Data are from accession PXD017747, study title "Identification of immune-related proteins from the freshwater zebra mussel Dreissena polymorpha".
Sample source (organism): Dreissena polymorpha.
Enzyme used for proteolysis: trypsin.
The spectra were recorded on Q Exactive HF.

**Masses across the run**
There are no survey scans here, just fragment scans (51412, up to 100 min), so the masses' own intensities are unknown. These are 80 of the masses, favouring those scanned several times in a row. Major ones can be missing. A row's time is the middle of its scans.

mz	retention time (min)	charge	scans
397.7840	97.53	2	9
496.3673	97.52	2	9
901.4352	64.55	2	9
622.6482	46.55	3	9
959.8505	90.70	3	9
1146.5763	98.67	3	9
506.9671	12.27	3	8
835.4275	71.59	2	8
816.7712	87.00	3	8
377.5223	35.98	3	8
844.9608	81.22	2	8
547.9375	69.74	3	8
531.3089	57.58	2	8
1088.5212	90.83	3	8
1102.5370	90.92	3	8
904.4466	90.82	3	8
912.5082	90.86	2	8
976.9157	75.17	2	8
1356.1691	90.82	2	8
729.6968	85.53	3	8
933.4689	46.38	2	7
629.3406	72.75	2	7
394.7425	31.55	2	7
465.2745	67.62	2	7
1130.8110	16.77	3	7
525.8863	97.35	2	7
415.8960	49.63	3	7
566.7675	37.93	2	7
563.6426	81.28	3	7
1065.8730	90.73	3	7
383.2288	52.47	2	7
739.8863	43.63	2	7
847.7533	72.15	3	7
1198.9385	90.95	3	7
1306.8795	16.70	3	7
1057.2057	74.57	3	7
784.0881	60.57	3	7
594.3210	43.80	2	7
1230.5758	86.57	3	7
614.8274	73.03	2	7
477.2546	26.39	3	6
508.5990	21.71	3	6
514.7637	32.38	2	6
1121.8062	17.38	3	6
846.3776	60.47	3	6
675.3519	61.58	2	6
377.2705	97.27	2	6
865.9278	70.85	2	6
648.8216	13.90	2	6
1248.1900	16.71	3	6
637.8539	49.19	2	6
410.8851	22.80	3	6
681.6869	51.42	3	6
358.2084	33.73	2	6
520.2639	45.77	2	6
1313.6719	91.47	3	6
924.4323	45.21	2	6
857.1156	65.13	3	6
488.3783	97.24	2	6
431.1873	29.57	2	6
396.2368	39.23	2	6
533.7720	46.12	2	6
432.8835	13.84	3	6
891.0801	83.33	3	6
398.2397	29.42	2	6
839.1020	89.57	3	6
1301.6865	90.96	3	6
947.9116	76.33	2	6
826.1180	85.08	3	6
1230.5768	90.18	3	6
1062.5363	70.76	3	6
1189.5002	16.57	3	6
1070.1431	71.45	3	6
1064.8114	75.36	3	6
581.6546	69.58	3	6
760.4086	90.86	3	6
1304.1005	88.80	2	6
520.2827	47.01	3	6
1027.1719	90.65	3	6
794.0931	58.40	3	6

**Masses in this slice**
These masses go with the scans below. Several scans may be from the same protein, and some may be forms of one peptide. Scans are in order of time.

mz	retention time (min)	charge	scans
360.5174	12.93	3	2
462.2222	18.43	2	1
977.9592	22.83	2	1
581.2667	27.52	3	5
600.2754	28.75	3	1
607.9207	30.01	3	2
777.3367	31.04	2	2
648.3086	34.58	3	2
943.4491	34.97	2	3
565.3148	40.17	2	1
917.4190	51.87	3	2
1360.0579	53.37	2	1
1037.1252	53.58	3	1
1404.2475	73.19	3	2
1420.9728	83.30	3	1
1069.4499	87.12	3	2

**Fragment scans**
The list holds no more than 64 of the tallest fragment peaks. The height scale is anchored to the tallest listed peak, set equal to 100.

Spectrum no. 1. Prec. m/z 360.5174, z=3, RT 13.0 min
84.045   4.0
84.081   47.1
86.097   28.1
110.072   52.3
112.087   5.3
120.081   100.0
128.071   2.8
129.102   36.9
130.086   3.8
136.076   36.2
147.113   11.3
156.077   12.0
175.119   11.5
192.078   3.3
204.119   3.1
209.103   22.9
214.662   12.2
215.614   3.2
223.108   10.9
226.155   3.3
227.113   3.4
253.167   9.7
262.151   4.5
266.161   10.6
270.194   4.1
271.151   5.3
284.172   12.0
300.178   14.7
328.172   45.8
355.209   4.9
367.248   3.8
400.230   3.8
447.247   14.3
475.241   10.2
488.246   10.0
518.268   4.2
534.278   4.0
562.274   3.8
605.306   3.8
Ions assigned: 147.113 [y_1 +K]; 284.172 [y_2 +H]; 355.209 [y_3 +A]; 518.268 [y_4 +Y]; 605.306 [y_5 +S]; 271.151 [b_2 +RN]; 328.172 [b_3 +G]; 475.241 [b_4 +F]; 562.274 [b_5 +S]; 129.102 [y_1-H2O]; 130.086 [y_1-NH3]; 266.161 [y_2-H2O]; 156.077 [b_3-NH3^2+]; 300.178 [a_3]; 447.247 [a_4]; 534.278 [a_5]; 209.103 [int. AH]; 84.081 [immonium K-NH3]; 110.072 [immonium H]; 112.087 [immonium R-NH3]; 120.081 [immonium F]; 136.076 [immonium Y]
Plausible peptides:
#1 RNGFSYAHK, 0.99
From: Actin-modulator (DPMN_004108, A0A9D4RVD9)

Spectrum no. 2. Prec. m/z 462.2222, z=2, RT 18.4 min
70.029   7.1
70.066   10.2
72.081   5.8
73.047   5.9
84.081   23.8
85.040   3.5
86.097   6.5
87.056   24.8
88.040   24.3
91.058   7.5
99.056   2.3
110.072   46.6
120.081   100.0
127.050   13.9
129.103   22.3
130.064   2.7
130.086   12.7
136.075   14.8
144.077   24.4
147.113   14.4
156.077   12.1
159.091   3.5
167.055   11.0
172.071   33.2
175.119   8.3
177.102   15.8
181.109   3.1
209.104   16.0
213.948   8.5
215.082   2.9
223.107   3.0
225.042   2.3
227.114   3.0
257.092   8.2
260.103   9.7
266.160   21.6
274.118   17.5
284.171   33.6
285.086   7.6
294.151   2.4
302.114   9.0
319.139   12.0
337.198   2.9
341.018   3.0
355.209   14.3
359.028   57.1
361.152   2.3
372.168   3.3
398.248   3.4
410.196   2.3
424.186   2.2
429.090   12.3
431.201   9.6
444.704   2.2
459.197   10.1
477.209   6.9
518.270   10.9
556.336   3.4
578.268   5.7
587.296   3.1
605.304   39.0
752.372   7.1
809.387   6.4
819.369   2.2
Relative to scan 1, this peptide measures about 156.10 Da lighter. The peaks in common include that scan's y_1, y_2, y_3, y_4 and y_5. Moved by the same mass: scan 1's b_3 to 172.071 (b_2 here), b_4 to 319.139 (b_3 here).
Ions assigned: 147.113 [y_1 +K]; 284.171 [y_2 +H]; 355.209 [y_3 +A]; 518.270 [y_4 +Y]; 605.304 [y_5 +S]; 752.372 [y_6 +F]; 809.387 [y_7 +G]; 172.071 [b_2 +NG]; 319.139 [b_3 +F]; 129.103 [y_1-H2O]; 130.086 [y_1-NH3]; 266.160 [y_2-H2O]; 337.198 [y_3-H2O]; 587.296 [y_5-H2O]; 294.151 [y_5-H2O^2+]; 302.114 [b_3-NH3]; 87.056 [a_1]; 144.077 [a_2]; 181.109 [int. AH-CO]; 209.104 [int. AH]; 372.168 [int. YAH]; 459.197 [int. SYAH]; 84.081 [immonium K-NH3]; 110.072 [immonium H]; 120.081 [immonium F]; 136.075 [immonium Y]
Plausible peptides:
#1 NGFSYAHK, 0.99
From: Actin-modulator (DPMN_004108, A0A9D4RVD9)

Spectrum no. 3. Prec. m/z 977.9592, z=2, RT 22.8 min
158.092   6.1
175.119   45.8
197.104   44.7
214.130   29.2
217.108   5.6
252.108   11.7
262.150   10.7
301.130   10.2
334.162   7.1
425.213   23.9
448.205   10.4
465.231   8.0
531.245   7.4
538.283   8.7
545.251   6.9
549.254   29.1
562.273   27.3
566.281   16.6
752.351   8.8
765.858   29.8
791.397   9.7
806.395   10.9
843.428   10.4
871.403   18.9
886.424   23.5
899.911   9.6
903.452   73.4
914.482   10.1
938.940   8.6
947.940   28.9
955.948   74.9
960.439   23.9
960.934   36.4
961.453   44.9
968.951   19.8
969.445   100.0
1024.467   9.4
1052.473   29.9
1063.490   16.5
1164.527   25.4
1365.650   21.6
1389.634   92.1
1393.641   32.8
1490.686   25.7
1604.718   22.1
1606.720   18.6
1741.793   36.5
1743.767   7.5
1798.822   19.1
Ions assigned: 175.119 [y_1 +R]; 262.150 [y_2 +S]; 425.213 [y_3 +Y]; 562.273 [y_4 +H]; 806.395 [y_6 +PF]; 903.452 [y_7 +P]; 1063.490 [y_8 +C[+57.0215]]; 1164.527 [y_9 +T]; 1389.634 [y_11 +PQ]; 1490.686 [y_12 +T]; 1604.718 [y_13 +N]; 1741.793 [y_14 +H]; 871.403 [y_14^2+]; 214.130 [b_2 +GR]; 465.231 [b_4 +HN]; 566.281 [b_5 +T]; 791.397 [b_7 +PQ]; 1052.473 [b_9 +TC[+57.0215]]; 1393.641 [b_12 +PPF]; 765.858 [b_13^2+ +H]; 158.092 [y_1-NH3]; 545.251 [y_4-NH3]; 886.424 [y_7-NH3]; 197.104 [b_2-NH3]; 334.162 [b_3-NH3]; 448.205 [b_4-NH3]; 549.254 [b_5-NH3]; 538.283 [a_5]; 1365.650 [a_12]; 968.951 [precursor-H2O^2+]; 969.445 [precursor-NH3^2+]; 252.108 [int. HN]; 301.130 [int. HY]
Plausible peptides:
#1 GRHNTPQTC[+57.0215]PPFHYSR, 0.99
From: Thaumatin-like protein (DPMN_098697, A0A9D4LCL7)

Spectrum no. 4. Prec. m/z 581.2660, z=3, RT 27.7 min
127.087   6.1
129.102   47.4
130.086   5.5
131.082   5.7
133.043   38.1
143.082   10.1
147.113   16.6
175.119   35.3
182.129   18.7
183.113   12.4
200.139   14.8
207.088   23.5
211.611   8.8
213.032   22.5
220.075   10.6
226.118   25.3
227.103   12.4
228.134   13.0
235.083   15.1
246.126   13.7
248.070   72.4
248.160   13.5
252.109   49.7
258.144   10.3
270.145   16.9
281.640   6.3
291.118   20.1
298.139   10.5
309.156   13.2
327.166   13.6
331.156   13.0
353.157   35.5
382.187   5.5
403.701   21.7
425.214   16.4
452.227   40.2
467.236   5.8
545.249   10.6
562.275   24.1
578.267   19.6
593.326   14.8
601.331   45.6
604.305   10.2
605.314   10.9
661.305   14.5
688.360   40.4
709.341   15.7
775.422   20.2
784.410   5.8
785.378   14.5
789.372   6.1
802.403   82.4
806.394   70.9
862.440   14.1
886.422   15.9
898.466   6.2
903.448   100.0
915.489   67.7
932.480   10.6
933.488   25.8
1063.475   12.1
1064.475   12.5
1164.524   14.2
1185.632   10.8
Against scan 3, the neutral mass is about 213.13 Da lighter. Shared peaks include scan 3's y_1, y_3, y_4, y_6, y_7, y_8 and y_9. Moved by the same mass: scan 3's b_4 to 252.109 (b_2 here), b_5 to 353.157 (b_3 here), b_7 to 578.267 (b_5 here).
Ions assigned: 175.119 [y_1 +R]; 425.214 [y_3 +YS]; 562.275 [y_4 +H]; 281.640 [y_4^2+]; 709.341 [y_5 +F]; 806.394 [y_6 +P]; 403.701 [y_6^2+]; 903.448 [y_7 +P]; 452.227 [y_7^2+]; 1063.475 [y_8 +C[+57.0215]]; 1164.524 [y_9 +T]; 252.109 [b_2 +HN]; 353.157 [b_3 +T]; 578.267 [b_5 +PQ]; 545.249 [y_4-NH3]; 789.372 [y_6-NH3]; 886.422 [y_7-NH3]; 235.083 [b_2-NH3]; 661.305 [b_6-H2O]; 331.156 [b_6-H2O^2+]; 309.156 [int. TPQ-H2O]; 327.166 [int. TPQ]; 382.187 [int. PFH]; 133.043 [immonium C(cam)]; 1064.475 [y_8 M+1]
Plausible peptides:
#1 HNTPQTC[+57.0215]PPFHYSR, 0.99
From: Thaumatin-like protein (DPMN_098697, A0A9D4LCL7)

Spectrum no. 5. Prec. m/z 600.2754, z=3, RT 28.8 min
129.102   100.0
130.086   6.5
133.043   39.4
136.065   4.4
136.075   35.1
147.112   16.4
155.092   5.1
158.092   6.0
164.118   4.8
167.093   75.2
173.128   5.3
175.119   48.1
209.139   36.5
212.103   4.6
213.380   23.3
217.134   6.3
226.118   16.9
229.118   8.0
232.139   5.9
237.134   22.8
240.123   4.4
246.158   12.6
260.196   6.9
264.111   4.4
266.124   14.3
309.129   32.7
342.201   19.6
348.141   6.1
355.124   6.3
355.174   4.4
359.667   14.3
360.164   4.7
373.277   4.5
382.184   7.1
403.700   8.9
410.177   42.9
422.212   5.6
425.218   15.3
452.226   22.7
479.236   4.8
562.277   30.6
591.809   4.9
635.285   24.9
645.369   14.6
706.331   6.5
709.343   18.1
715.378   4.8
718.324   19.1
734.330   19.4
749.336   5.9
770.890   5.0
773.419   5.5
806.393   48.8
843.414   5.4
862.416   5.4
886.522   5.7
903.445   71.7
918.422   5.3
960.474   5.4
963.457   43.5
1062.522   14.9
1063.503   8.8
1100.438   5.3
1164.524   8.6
Compared with scan 4, the neutral mass is about 57.03 Da heavier. Recurring here: scan 4's y_3, y_4, y_5, y_6, y_6^2+, y_7, y_7^2+ and y_9. Shifted by that mass: that scan's b_2 to 309.129, b_3 to 410.177, b_5 to 635.285.
Ions assigned: 175.119 [y_1 +R]; 425.218 [y_3 +YS]; 562.277 [y_4 +H]; 709.343 [y_5 +F]; 355.174 [y_5^2+]; 806.393 [y_6 +P]; 403.700 [y_6^2+]; 903.445 [y_7 +P]; 452.226 [y_7^2+]; 1164.524 [y_9 +TC[+57.0215]]; 309.129 [b_2 +H[+57.0215]N]; 410.177 [b_3 +T]; 635.285 [b_5 +PQ]; 158.092 [y_1-NH3]; 718.324 [b_6-H2O]; 359.667 [b_6-H2O^2+]; 167.093 [a_1]; 382.184 [a_3]; 226.118 [int. PQ]; 479.236 [int. PPFH]; 133.043 [immonium C(cam)]; 136.075 [immonium Y]
Plausible peptides:
#1 H[+57.0215]NTPQTC[+57.0215]PPFHYSR, 0.55
#2 [+57.0215]-HNTPQTC[+57.0215]PPFHYSR, 0.20
Too few site-determining ions to place the modification firmly.
From: Thaumatin-like protein (DPMN_098697, A0A9D4LCL7), if the peptide is right

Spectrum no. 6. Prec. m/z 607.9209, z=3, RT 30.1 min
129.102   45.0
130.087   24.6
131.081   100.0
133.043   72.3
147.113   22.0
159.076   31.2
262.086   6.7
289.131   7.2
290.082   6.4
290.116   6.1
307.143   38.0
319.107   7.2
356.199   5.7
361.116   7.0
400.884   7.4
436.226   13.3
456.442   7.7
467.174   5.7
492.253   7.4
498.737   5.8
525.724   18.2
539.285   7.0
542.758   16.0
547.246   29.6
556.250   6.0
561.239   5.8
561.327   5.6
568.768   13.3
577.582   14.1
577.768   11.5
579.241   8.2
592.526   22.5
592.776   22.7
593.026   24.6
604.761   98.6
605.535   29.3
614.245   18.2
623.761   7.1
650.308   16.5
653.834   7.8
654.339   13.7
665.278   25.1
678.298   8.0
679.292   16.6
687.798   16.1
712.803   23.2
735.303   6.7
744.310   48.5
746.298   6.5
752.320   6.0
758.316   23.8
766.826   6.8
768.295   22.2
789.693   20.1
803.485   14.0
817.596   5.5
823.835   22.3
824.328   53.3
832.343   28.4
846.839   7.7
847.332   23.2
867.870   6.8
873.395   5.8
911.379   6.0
Ions assigned: 147.113 [y_1 +K]; 307.143 [y_2 +C[+57.0215]]; 467.174 [y_3 +C[+57.0215]]; 614.245 [y_4 +F]; 687.798 [y_10^2+]; 752.320 [y_11^2+ +E]; 832.343 [y_12^2+ +C[+57.0215]]; 867.870 [y_13^2+ +A]; 159.076 [b_2 +SA]; 319.107 [b_3 +C[+57.0215]]; 547.246 [b_9^2+]; 604.761 [b_10^2+ +D]; 678.298 [b_11^2+ +F]; 758.316 [b_12^2+ +C[+57.0215]]; 129.102 [y_1-H2O]; 130.087 [y_1-NH3]; 289.131 [y_2-H2O]; 290.116 [y_2-NH3]; 679.292 [y_10-NH3^2+]; 823.835 [y_12-NH3^2+]; 131.081 [a_2]; 911.379 [precursor^2+]; 262.086 [int. C[+57.0215]E-CO]; 290.082 [int. C[+57.0215]E]; 361.116 [int. AC[+57.0215]E]; 133.043 [immonium C(cam)]
Plausible peptides:
#1 SAC[+57.0215]EAFRRDDFC[+57.0215]C[+57.0215]K, 0.99
From: Thaumatin-like protein (DPMN_098697, A0A9D4LCL7)

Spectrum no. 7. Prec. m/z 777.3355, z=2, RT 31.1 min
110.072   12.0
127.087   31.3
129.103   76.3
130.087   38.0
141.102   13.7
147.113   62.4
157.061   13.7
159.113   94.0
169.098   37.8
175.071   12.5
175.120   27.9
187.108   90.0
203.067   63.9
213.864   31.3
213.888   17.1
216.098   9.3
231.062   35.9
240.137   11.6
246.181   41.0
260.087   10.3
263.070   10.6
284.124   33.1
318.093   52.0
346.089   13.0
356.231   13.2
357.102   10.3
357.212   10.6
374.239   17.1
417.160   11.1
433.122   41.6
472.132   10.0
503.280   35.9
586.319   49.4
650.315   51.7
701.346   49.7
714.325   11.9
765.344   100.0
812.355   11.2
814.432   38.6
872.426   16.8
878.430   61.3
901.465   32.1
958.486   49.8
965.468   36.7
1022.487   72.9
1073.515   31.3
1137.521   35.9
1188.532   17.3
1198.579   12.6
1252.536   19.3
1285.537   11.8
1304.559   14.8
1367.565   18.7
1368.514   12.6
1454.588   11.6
Ions assigned: 147.113 [y_1 +K]; 246.181 [y_2 +V]; 374.239 [y_3 +Q]; 503.280 [y_4 +E]; 650.315 [y_5 +M[+15.9949]]; 765.344 [y_6 +D]; 878.430 [y_7 +L]; 965.468 [y_8 +S]; 1022.487 [y_9 +G]; 1252.536 [y_11 +DD]; 1367.565 [y_12 +D]; 1454.588 [y_13 +S]; 187.108 [b_2 +VS]; 417.160 [b_4 +DD]; 129.103 [y_1-H2O]; 130.087 [y_1-NH3]; 356.231 [y_3-H2O]; 357.212 [y_3-NH3]; 586.319 [y_5-CH4SO]; 701.346 [y_6-CH4SO]; 814.432 [y_7-CH4SO]; 901.465 [y_8-CH4SO]; 958.486 [y_9-CH4SO]; 1073.515 [y_10-CH4SO]; 1188.532 [y_11-CH4SO]; 169.098 [b_2-H2O]; 284.124 [b_3-H2O]; 159.113 [a_2]; 175.071 [int. SD-CO]; 203.067 [int. SD]; 231.062 [int. DD]; 260.087 [int. DGS]; 263.070 [int. DM[+15.9949]]; 318.093 [int. SDD]; 346.089 [int. DDD]; 433.122 [int. SDDD]
Plausible peptides:
#1 VSDDDGSLDM[+15.9949]EQVK, 0.99
From: Actin-modulator (DPMN_004108, A0A9D4RVD9)

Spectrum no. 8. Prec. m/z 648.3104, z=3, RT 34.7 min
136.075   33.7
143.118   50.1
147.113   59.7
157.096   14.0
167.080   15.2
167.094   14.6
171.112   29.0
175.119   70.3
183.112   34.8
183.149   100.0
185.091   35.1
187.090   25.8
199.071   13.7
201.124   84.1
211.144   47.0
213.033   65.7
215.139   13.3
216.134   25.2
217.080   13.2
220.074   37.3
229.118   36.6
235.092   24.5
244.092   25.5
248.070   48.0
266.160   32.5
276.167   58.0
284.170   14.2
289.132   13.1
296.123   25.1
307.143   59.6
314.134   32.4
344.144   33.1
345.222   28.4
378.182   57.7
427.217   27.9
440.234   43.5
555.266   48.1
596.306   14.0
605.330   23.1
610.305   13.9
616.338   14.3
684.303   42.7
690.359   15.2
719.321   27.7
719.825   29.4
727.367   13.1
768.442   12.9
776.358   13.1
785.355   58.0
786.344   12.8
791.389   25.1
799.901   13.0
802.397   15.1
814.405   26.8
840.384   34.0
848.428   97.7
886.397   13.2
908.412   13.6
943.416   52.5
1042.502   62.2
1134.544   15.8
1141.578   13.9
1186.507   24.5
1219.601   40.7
Ions assigned: 147.113 [y_1 +K]; 307.143 [y_2 +C[+57.0215]]; 378.182 [y_3 +A]; 690.359 [y_7]; 848.428 [y_9 +GT]; 1042.502 [y_10 +H[+57.0215]]; 1141.578 [y_11 +V]; 799.901 [y_15^2+]; 248.070 [b_2 +SC[+57.0215]]; 684.303 [b_13^2+]; 289.132 [y_2-H2O]; 791.389 [y_15-NH3^2+]; 220.074 [a_2]; 296.123 [int. PSE-H2O]; 314.134 [int. PSE]; 427.217 [int. PSEL]
Plausible peptides:
#1 SC[+57.0215]PSELQVH[+57.0215]GTGGVVAC[+57.0215]K, 0.75
From: Thaumatin-like protein (DPMN_098697, A0A9D4LCL7), if the peptide is right

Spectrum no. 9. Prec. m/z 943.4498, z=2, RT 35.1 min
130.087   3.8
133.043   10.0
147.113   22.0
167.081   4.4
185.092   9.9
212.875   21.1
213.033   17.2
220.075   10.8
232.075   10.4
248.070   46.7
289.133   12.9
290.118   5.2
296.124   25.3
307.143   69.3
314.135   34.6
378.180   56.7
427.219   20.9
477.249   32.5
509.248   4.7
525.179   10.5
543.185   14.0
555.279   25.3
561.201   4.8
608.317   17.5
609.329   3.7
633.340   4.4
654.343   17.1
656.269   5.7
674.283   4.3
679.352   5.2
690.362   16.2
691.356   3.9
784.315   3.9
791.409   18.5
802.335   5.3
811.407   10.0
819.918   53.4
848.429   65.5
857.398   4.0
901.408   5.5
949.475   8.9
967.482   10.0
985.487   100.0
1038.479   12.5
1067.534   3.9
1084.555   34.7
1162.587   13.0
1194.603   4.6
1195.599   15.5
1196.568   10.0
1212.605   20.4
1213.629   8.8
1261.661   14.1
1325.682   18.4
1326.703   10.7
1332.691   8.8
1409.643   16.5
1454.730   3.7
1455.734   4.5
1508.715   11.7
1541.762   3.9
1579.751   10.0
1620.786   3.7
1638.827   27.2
Ions assigned: 147.113 [y_1 +K]; 307.143 [y_2 +C[+57.0215]]; 378.180 [y_3 +A]; 477.249 [y_4 +V]; 633.340 [y_6 +GV]; 690.362 [y_7 +G]; 791.409 [y_8 +T]; 848.429 [y_9 +G]; 985.487 [y_10 +H]; 1084.555 [y_11 +V]; 1212.605 [y_12 +Q]; 1454.730 [y_14 +EL]; 1541.762 [y_15 +S]; 1638.827 [y_16 +P]; 819.918 [y_16^2+]; 248.070 [b_2 +SC[+57.0215]]; 561.201 [b_5 +PSE]; 674.283 [b_6 +L]; 802.335 [b_7 +Q]; 901.408 [b_8 +V]; 1409.643 [b_14]; 1508.715 [b_15 +V]; 1579.751 [b_16 +A]; 130.087 [y_1-NH3]; 289.133 [y_2-H2O]; 290.118 [y_2-NH3]; 967.482 [y_10-H2O]; 1067.534 [y_11-NH3]; 1194.603 [y_12-H2O]; 1195.599 [y_12-NH3]; 654.343 [y_13-H2O^2+]; 811.407 [y_16-NH3^2+]; 543.185 [b_5-H2O]; 656.269 [b_6-H2O]; 220.075 [a_2]; 167.081 [int. PS-H2O]; 185.092 [int. PS]; 232.075 [int. AC[+57.0215]]; 296.124 [int. PSE-H2O]; 314.135 [int. PSE]; 427.219 [int. PSEL]; 555.279 [int. PSELQ]; 133.043 [immonium C(cam)]; 1455.734 [y_14 M+1]
Plausible peptides:
#1 SC[+57.0215]PSELQVHGTGGVVAC[+57.0215]K, 0.99
From: Thaumatin-like protein (DPMN_098697, A0A9D4LCL7)

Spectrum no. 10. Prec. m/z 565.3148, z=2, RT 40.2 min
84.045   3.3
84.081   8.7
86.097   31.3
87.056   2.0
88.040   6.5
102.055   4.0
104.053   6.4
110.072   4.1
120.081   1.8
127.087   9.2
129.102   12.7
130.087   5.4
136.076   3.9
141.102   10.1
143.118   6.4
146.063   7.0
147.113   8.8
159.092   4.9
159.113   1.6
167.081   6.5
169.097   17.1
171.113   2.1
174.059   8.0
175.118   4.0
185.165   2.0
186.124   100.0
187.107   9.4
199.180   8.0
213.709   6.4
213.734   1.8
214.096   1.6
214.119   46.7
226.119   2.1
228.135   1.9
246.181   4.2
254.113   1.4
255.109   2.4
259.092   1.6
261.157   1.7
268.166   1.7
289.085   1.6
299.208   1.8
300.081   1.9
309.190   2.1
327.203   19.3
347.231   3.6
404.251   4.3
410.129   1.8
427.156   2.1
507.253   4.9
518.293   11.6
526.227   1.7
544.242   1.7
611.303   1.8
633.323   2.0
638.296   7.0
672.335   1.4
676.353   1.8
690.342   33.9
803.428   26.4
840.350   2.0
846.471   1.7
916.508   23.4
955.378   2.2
Ions assigned: 147.113 [y_1 +K]; 246.181 [y_2 +V]; 347.231 [y_3 +T]; 404.251 [y_4 +G]; 518.293 [y_5 +N]; 633.323 [y_6 +D]; 690.342 [y_7 +G]; 803.428 [y_8 +I]; 916.508 [y_9 +L]; 214.119 [b_2 +NV]; 327.203 [b_3 +L]; 129.102 [y_1-H2O]; 130.087 [y_1-NH3]; 672.335 [y_7-H2O]; 309.190 [b_3-H2O]; 87.056 [a_1]; 186.124 [a_2]; 299.208 [a_3]; 143.118 [int. IG-CO]; 171.113 [int. IG]; 84.081 [immonium K-NH3]; 86.097 [immonium L/I]; 88.040 [immonium D]
Plausible peptides:
#1 NVLIGDNGTVK, 0.99
From: Protein kinase domain-containing protein (DPMN_083914, A0A9D3YDE7)

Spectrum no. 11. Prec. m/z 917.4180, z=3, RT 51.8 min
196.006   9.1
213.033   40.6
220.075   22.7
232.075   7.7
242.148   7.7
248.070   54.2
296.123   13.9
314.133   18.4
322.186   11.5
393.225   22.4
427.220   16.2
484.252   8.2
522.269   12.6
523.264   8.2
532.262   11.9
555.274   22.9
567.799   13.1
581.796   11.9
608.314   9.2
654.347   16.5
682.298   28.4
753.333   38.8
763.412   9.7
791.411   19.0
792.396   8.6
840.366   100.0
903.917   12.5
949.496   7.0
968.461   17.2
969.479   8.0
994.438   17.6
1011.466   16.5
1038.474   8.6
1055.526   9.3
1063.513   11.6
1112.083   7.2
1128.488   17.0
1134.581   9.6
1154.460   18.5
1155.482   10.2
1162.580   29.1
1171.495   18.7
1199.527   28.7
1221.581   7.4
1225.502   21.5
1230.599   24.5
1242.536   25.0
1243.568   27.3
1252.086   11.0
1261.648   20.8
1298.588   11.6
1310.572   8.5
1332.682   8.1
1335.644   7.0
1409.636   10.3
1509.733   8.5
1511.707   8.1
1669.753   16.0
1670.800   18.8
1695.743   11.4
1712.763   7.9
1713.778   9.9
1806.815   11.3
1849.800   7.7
Compared with scan 9, this peptide measures about 864.35 Da heavier. The peaks in common include scan 9's b_2 and b_14. Shifted by that mass, divided by the ion's charge: scan 9's y_1 to 1011.466 (y_8 here), y_2 to 1171.495 (y_9 here), y_3 to 1242.536 (y_10 here), y_9 to 1712.763 (y_16 here), y_16^2+ to 1252.086 (y_23^2+ here).
Ions assigned: 322.186 [y_2 +FR]; 393.225 [y_3 +A]; 522.269 [y_4 +E]; 682.298 [y_5 +C[+57.0215]]; 753.333 [y_6 +A]; 840.366 [y_7 +S]; 1011.466 [y_8 +K[+43.0058]]; 1171.495 [y_9 +C[+57.0215]]; 1242.536 [y_10 +A]; 1712.763 [y_16]; 1252.086 [y_23^2+]; 248.070 [b_2 +SC[+57.0215]]; 1038.474 [b_9]; 1310.572 [b_13]; 1409.636 [b_14 +V]; 994.438 [y_8-NH3]; 1154.460 [y_9-NH3]; 1225.502 [y_10-NH3]; 1695.743 [y_16-NH3]; 1243.568 [y_23-NH3^2+]; 220.075 [a_2]; 232.075 [int. AC[+57.0215]]; 242.148 [int. LQ]; 296.123 [int. PSE-H2O]; 314.133 [int. PSE]; 427.220 [int. PSEL]; 555.274 [int. PSELQ]; 654.347 [int. PSELQV]; 1713.778 [y_16 M+1]
Plausible peptides:
#1 SC[+57.0215]PSELQVHGTGGVVAC[+57.0215]K[+43.0058]SAC[+57.0215]EAFR, 0.85
From: Thaumatin-like protein (DPMN_098697, A0A9D4LCL7)

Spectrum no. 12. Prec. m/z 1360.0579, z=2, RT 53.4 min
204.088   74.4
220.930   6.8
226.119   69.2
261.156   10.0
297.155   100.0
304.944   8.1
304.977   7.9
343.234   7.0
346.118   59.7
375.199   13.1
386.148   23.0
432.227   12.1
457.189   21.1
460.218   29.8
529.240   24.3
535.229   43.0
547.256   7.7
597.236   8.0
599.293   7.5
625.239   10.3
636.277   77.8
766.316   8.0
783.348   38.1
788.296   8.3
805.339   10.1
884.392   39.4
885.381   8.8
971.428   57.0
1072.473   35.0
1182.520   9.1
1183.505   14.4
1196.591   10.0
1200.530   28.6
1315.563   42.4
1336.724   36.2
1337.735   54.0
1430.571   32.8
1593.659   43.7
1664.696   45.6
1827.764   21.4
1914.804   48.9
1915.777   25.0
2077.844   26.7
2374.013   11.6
Ions assigned: 261.156 [y_2 +NK]; 375.199 [y_3 +N]; 535.229 [y_4 +C[+57.0215]]; 636.277 [y_5 +T]; 783.348 [y_6 +F]; 884.392 [y_7 +T]; 971.428 [y_8 +S]; 1072.473 [y_9 +T]; 1200.530 [y_10 +Q]; 1315.563 [y_11 +D]; 1430.571 [y_12 +D]; 1593.659 [y_13 +Y]; 1664.696 [y_14 +A]; 1827.764 [y_15 +Y]; 1914.804 [y_16 +S]; 2077.844 [y_17 +Y]; 2374.013 [y_20 +PQA]; 346.118 [b_3 +NAC[+57.0215]]; 805.339 [b_7]; 766.316 [y_6-NH3]; 1182.520 [y_10-H2O]; 1183.505 [y_10-NH3]; 625.239 [b_6-NH3]; 788.296 [b_7-NH3]; 226.119 [int. PQ]; 297.155 [int. PQA]; 386.148 [int. C[+57.0215]PQ]; 457.189 [int. AC[+57.0215]PQ]; 460.218 [int. PQAY]
Plausible peptides:
#1 NAC[+57.0215]PQAYSYAYDDQTSTFTC[+57.0215]NNK, 0.99
From: Thaumatin-like protein (DPMN_098697, A0A9D4LCL7)

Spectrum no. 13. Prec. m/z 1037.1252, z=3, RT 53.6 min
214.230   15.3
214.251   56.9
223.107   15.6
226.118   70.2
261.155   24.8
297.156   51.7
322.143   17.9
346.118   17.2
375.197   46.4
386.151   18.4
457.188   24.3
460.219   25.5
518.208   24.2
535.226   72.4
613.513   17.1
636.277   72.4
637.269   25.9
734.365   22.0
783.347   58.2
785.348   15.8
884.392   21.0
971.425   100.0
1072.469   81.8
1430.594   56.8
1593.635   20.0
Ions assigned: 261.155 [y_2 +NK]; 375.197 [y_3 +N]; 535.226 [y_4 +C[+57.0215]]; 636.277 [y_5 +T]; 783.347 [y_6 +F]; 884.392 [y_7 +T]; 971.425 [y_8 +S]; 1072.469 [y_9 +T]; 1430.594 [y_12 +DDQ]; 1593.635 [y_13 +Y]; 734.365 [b_6]; 518.208 [y_4-NH3]; 226.118 [int. PQ]; 297.156 [int. PQA]; 346.118 [int. NAC[+57.0215]]; 386.151 [int. C[+57.0215]PQ]; 457.188 [int. AC[+57.0215]PQ]; 460.219 [int. PQAY]
Plausible peptides:
#1 IFKNAC[+57.0215]PQAYSYAYDDQTSTFTC[+57.0215]NNK isolated at M+2, 0.90
From: Thaumatin-like protein (DPMN_098697, A0A9D4LCL7)

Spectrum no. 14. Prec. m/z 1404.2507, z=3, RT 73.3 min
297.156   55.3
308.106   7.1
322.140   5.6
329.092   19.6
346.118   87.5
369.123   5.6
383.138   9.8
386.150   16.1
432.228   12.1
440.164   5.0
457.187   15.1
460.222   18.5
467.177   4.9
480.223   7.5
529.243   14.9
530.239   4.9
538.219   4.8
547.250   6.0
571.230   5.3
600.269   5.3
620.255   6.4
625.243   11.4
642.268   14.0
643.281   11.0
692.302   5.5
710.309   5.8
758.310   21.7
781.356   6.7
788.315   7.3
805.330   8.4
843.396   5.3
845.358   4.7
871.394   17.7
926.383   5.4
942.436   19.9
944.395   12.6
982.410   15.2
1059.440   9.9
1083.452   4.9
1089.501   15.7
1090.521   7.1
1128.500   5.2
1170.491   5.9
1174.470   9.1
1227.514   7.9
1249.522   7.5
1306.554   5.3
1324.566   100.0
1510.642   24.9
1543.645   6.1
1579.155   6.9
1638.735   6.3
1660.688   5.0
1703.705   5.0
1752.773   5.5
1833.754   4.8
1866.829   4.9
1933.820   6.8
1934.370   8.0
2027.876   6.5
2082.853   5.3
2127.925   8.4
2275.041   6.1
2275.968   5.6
Compared with scan 12, the neutral mass is about 1491.63 Da heavier. The peaks in common include that scan's b_3 and b_7. Moved by the same mass: scan 12's y_2 to 1752.773 (y_15 here), y_3 to 1866.829 (y_16 here), y_5 to 2127.925 (y_18 here).
Ions assigned: 383.138 [y_3 +FC[+57.0215]G]; 845.358 [y_7]; 982.410 [y_8 +H]; 1083.452 [y_9 +T]; 1170.491 [y_10 +S]; 1227.514 [y_11 +G]; 1324.566 [y_12 +P]; 1510.642 [y_13 +W]; 1638.735 [y_14 +K]; 1752.773 [y_15 +N]; 1866.829 [y_16 +N]; 2127.925 [y_18 +TC[+57.0215]]; 1703.705 [y_29^2+]; 346.118 [b_3 +NAC[+57.0215]]; 571.230 [b_5 +PQ]; 642.268 [b_6 +A]; 805.330 [b_7 +Y]; 1306.554 [y_12-H2O]; 329.092 [b_3-NH3]; 625.243 [b_6-NH3]; 297.156 [int. PQA]; 308.106 [int. FC[+57.0215]]; 322.140 [int. AYS]; 386.150 [int. C[+57.0215]PQ]; 457.187 [int. AC[+57.0215]PQ]; 460.222 [int. PQAY]; 480.223 [int. PGSTH]; 529.243 [int. HYDI]; 547.250 [int. PQAYS]; 643.281 [int. PGSTHY]
Plausible peptides:
#1 NAC[+57.0215]PQAYSYAYDDQTSTFTC[+57.0215]NNKWPGSTHYDIAFC[+57.0215]G, 0.90
From: Thaumatin-like protein (DPMN_098697, A0A9D4LCL7)

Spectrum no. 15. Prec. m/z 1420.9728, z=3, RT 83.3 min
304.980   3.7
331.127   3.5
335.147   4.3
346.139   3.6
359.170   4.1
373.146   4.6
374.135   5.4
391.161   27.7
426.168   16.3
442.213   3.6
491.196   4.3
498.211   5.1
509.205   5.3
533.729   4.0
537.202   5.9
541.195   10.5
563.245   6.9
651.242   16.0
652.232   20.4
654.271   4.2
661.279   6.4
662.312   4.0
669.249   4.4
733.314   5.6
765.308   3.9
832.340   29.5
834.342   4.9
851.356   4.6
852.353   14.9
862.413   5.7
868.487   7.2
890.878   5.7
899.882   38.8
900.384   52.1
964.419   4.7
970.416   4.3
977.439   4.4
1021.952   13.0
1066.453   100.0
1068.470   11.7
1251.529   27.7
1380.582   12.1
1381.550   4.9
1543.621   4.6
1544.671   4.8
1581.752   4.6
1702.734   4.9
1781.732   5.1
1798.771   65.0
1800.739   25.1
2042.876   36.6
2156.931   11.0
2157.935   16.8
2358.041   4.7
Ions assigned: 335.147 [y_2 +C[+57.0215]R]; 498.211 [y_3 +Y]; 661.279 [y_4 +Y]; 832.340 [y_6 +GN]; 1066.453 [y_8 +PH]; 533.729 [y_8^2+]; 1251.529 [y_10 +GQ]; 1380.582 [y_11 +E]; 1543.621 [y_12 +Y]; 851.356 [y_14^2+ +GT]; 1798.771 [y_15 +P]; 899.882 [y_15^2+]; 2042.876 [y_17 +PF]; 1021.952 [y_17^2+]; 2156.931 [y_18 +N]; 391.161 [b_3 +QDF]; 669.249 [b_5 +YD]; 1781.732 [y_15-NH3]; 890.878 [y_15-H2O^2+]; 964.419 [y_16-H2O^2+]; 373.146 [b_3-H2O]; 374.135 [b_3-NH3]; 537.202 [b_4-NH3]; 651.242 [b_5-H2O]; 652.232 [b_5-NH3]; 765.308 [b_6-NH3]; 359.170 [int. NPF]; 426.168 [int. DFY]; 541.195 [int. DFYD]; 900.384 [y_15^2+ M+1]; 2157.935 [y_18 M+1]
Plausible peptides:
#1 QDFYDISLVDGYNIQMSINPFPGTYEGQPHGNYYC[+57.0215]R isolated at M+2, 0.75
#2 QDFYDISLVDGYNIQMSIN[+0.9840]PFPGTYEGQPHGNYYC[+57.0215]R isolated at M+1, 0.10
Deamidation and a 13C precursor both add about 1 Da.
From: Thaumatin-like protein (DPMN_098697, A0A9D4LCL7)

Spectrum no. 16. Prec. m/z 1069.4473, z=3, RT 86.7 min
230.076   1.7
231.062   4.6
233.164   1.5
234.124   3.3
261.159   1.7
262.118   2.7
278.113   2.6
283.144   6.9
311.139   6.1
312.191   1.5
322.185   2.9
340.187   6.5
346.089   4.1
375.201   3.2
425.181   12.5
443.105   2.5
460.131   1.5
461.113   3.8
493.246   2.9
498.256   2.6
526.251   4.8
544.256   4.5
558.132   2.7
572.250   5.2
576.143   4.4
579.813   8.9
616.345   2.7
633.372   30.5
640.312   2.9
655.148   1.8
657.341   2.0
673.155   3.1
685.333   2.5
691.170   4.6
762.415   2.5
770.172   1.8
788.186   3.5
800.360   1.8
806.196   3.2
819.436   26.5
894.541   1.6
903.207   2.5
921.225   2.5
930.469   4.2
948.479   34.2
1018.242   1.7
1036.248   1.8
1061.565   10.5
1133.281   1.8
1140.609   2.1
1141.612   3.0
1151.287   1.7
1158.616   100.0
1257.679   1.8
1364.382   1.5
Ions assigned: 322.185 [y_2 +FR]; 633.372 [y_5 +PTL]; 762.415 [y_6 +E]; 819.436 [y_7 +G]; 948.479 [y_8 +E]; 1061.565 [y_9 +I]; 1158.616 [y_10 +P]; 579.813 [y_10^2+]; 1257.679 [y_11 +V]; 311.139 [b_2 +FY]; 425.181 [b_3 +N]; 572.250 [b_4 +F]; 685.333 [b_5 +L]; 800.360 [b_6 +D]; 616.345 [y_5-NH3]; 930.469 [y_8-H2O]; 1140.609 [y_10-H2O]; 283.144 [a_2]; 544.256 [a_4]; 657.341 [a_5]; 230.076 [int. DN]; 231.062 [int. DD]; 233.164 [int. FL-CO]; 234.124 [int. NF-CO]; 261.159 [int. FL]; 262.118 [int. NF]; 278.113 [int. YN]; 312.191 [int. PTL]; 340.187 [int. PIE]; 346.089 [int. DDD]; 375.201 [int. NFL]; 460.131 [int. DDDN]; 461.113 [int. DDDD]; 526.251 [int. PIEGE]; 1141.612 [y_10-H2O M+1]
Plausible peptides:
#1 FYNFLDDDDDDDDDDNVPIEGEPTLFR, 0.99
From: Actin-modulator (DPMN_004108, A0A9D4RVD9)

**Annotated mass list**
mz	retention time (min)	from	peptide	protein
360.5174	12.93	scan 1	RNGFSYAHK	Actin-modulator (A0A9D4RVD9)
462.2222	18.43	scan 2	NGFSYAHK	Actin-modulator (A0A9D4RVD9)
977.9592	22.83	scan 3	GRHNTPQTC[+57.0215]PPFHYSR	Thaumatin-like protein (A0A9D4LCL7)
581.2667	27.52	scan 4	HNTPQTC[+57.0215]PPFHYSR	Thaumatin-like protein (A0A9D4LCL7)
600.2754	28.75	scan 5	H[+57.0215]NTPQTC[+57.0215]PPFHYSR (uncertain)	Thaumatin-like protein (A0A9D4LCL7), if the peptide is right
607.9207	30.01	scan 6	SAC[+57.0215]EAFRRDDFC[+57.0215]C[+57.0215]K	Thaumatin-like protein (A0A9D4LCL7)
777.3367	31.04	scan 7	VSDDDGSLDM[+15.9949]EQVK	Actin-modulator (A0A9D4RVD9)
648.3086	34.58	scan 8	SC[+57.0215]PSELQVH[+57.0215]GTGGVVAC[+57.0215]K (uncertain)	Thaumatin-like protein (A0A9D4LCL7), if the peptide is right
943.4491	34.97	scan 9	SC[+57.0215]PSELQVHGTGGVVAC[+57.0215]K	Thaumatin-like protein (A0A9D4LCL7)
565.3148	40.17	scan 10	NVLIGDNGTVK	Protein kinase domain-containing protein (A0A9D3YDE7)
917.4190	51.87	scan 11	SC[+57.0215]PSELQVHGTGGVVAC[+57.0215]K[+43.0058]SAC[+57.0215]EAFR	Thaumatin-like protein (A0A9D4LCL7)
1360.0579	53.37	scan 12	NAC[+57.0215]PQAYSYAYDDQTSTFTC[+57.0215]NNK	Thaumatin-like protein (A0A9D4LCL7)
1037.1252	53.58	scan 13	IFKNAC[+57.0215]PQAYSYAYDDQTSTFTC[+57.0215]NNK isolated at M+2	Thaumatin-like protein (A0A9D4LCL7)
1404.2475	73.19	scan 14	NAC[+57.0215]PQAYSYAYDDQTSTFTC[+57.0215]NNKWPGSTHYDIAFC[+57.0215]G	Thaumatin-like protein (A0A9D4LCL7)
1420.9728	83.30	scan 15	QDFYDISLVDGYNIQMSINPFPGTYEGQPHGNYYC[+57.0215]R isolated at M+2 (uncertain)	Thaumatin-like protein (A0A9D4LCL7)
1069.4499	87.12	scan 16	FYNFLDDDDDDDDDDNVPIEGEPTLFR	Actin-modulator (A0A9D4RVD9)

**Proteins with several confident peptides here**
- Scans 1, 2, 7 and 16: 4 peptides of Actin-modulator (DPMN_004108, A0A9D4RVD9). These scans cover residues 302-342 and 379-387 of its 419 residues.
- Scans 3, 4, 6, 9, 11, 12, 13, 14 and 15: 9 peptides of Thaumatin-like protein (DPMN_098697, A0A9D4LCL7). These scans cover residues 109-144 and 155-241 of its 241 residues. Scans 5 and 8 may belong here too.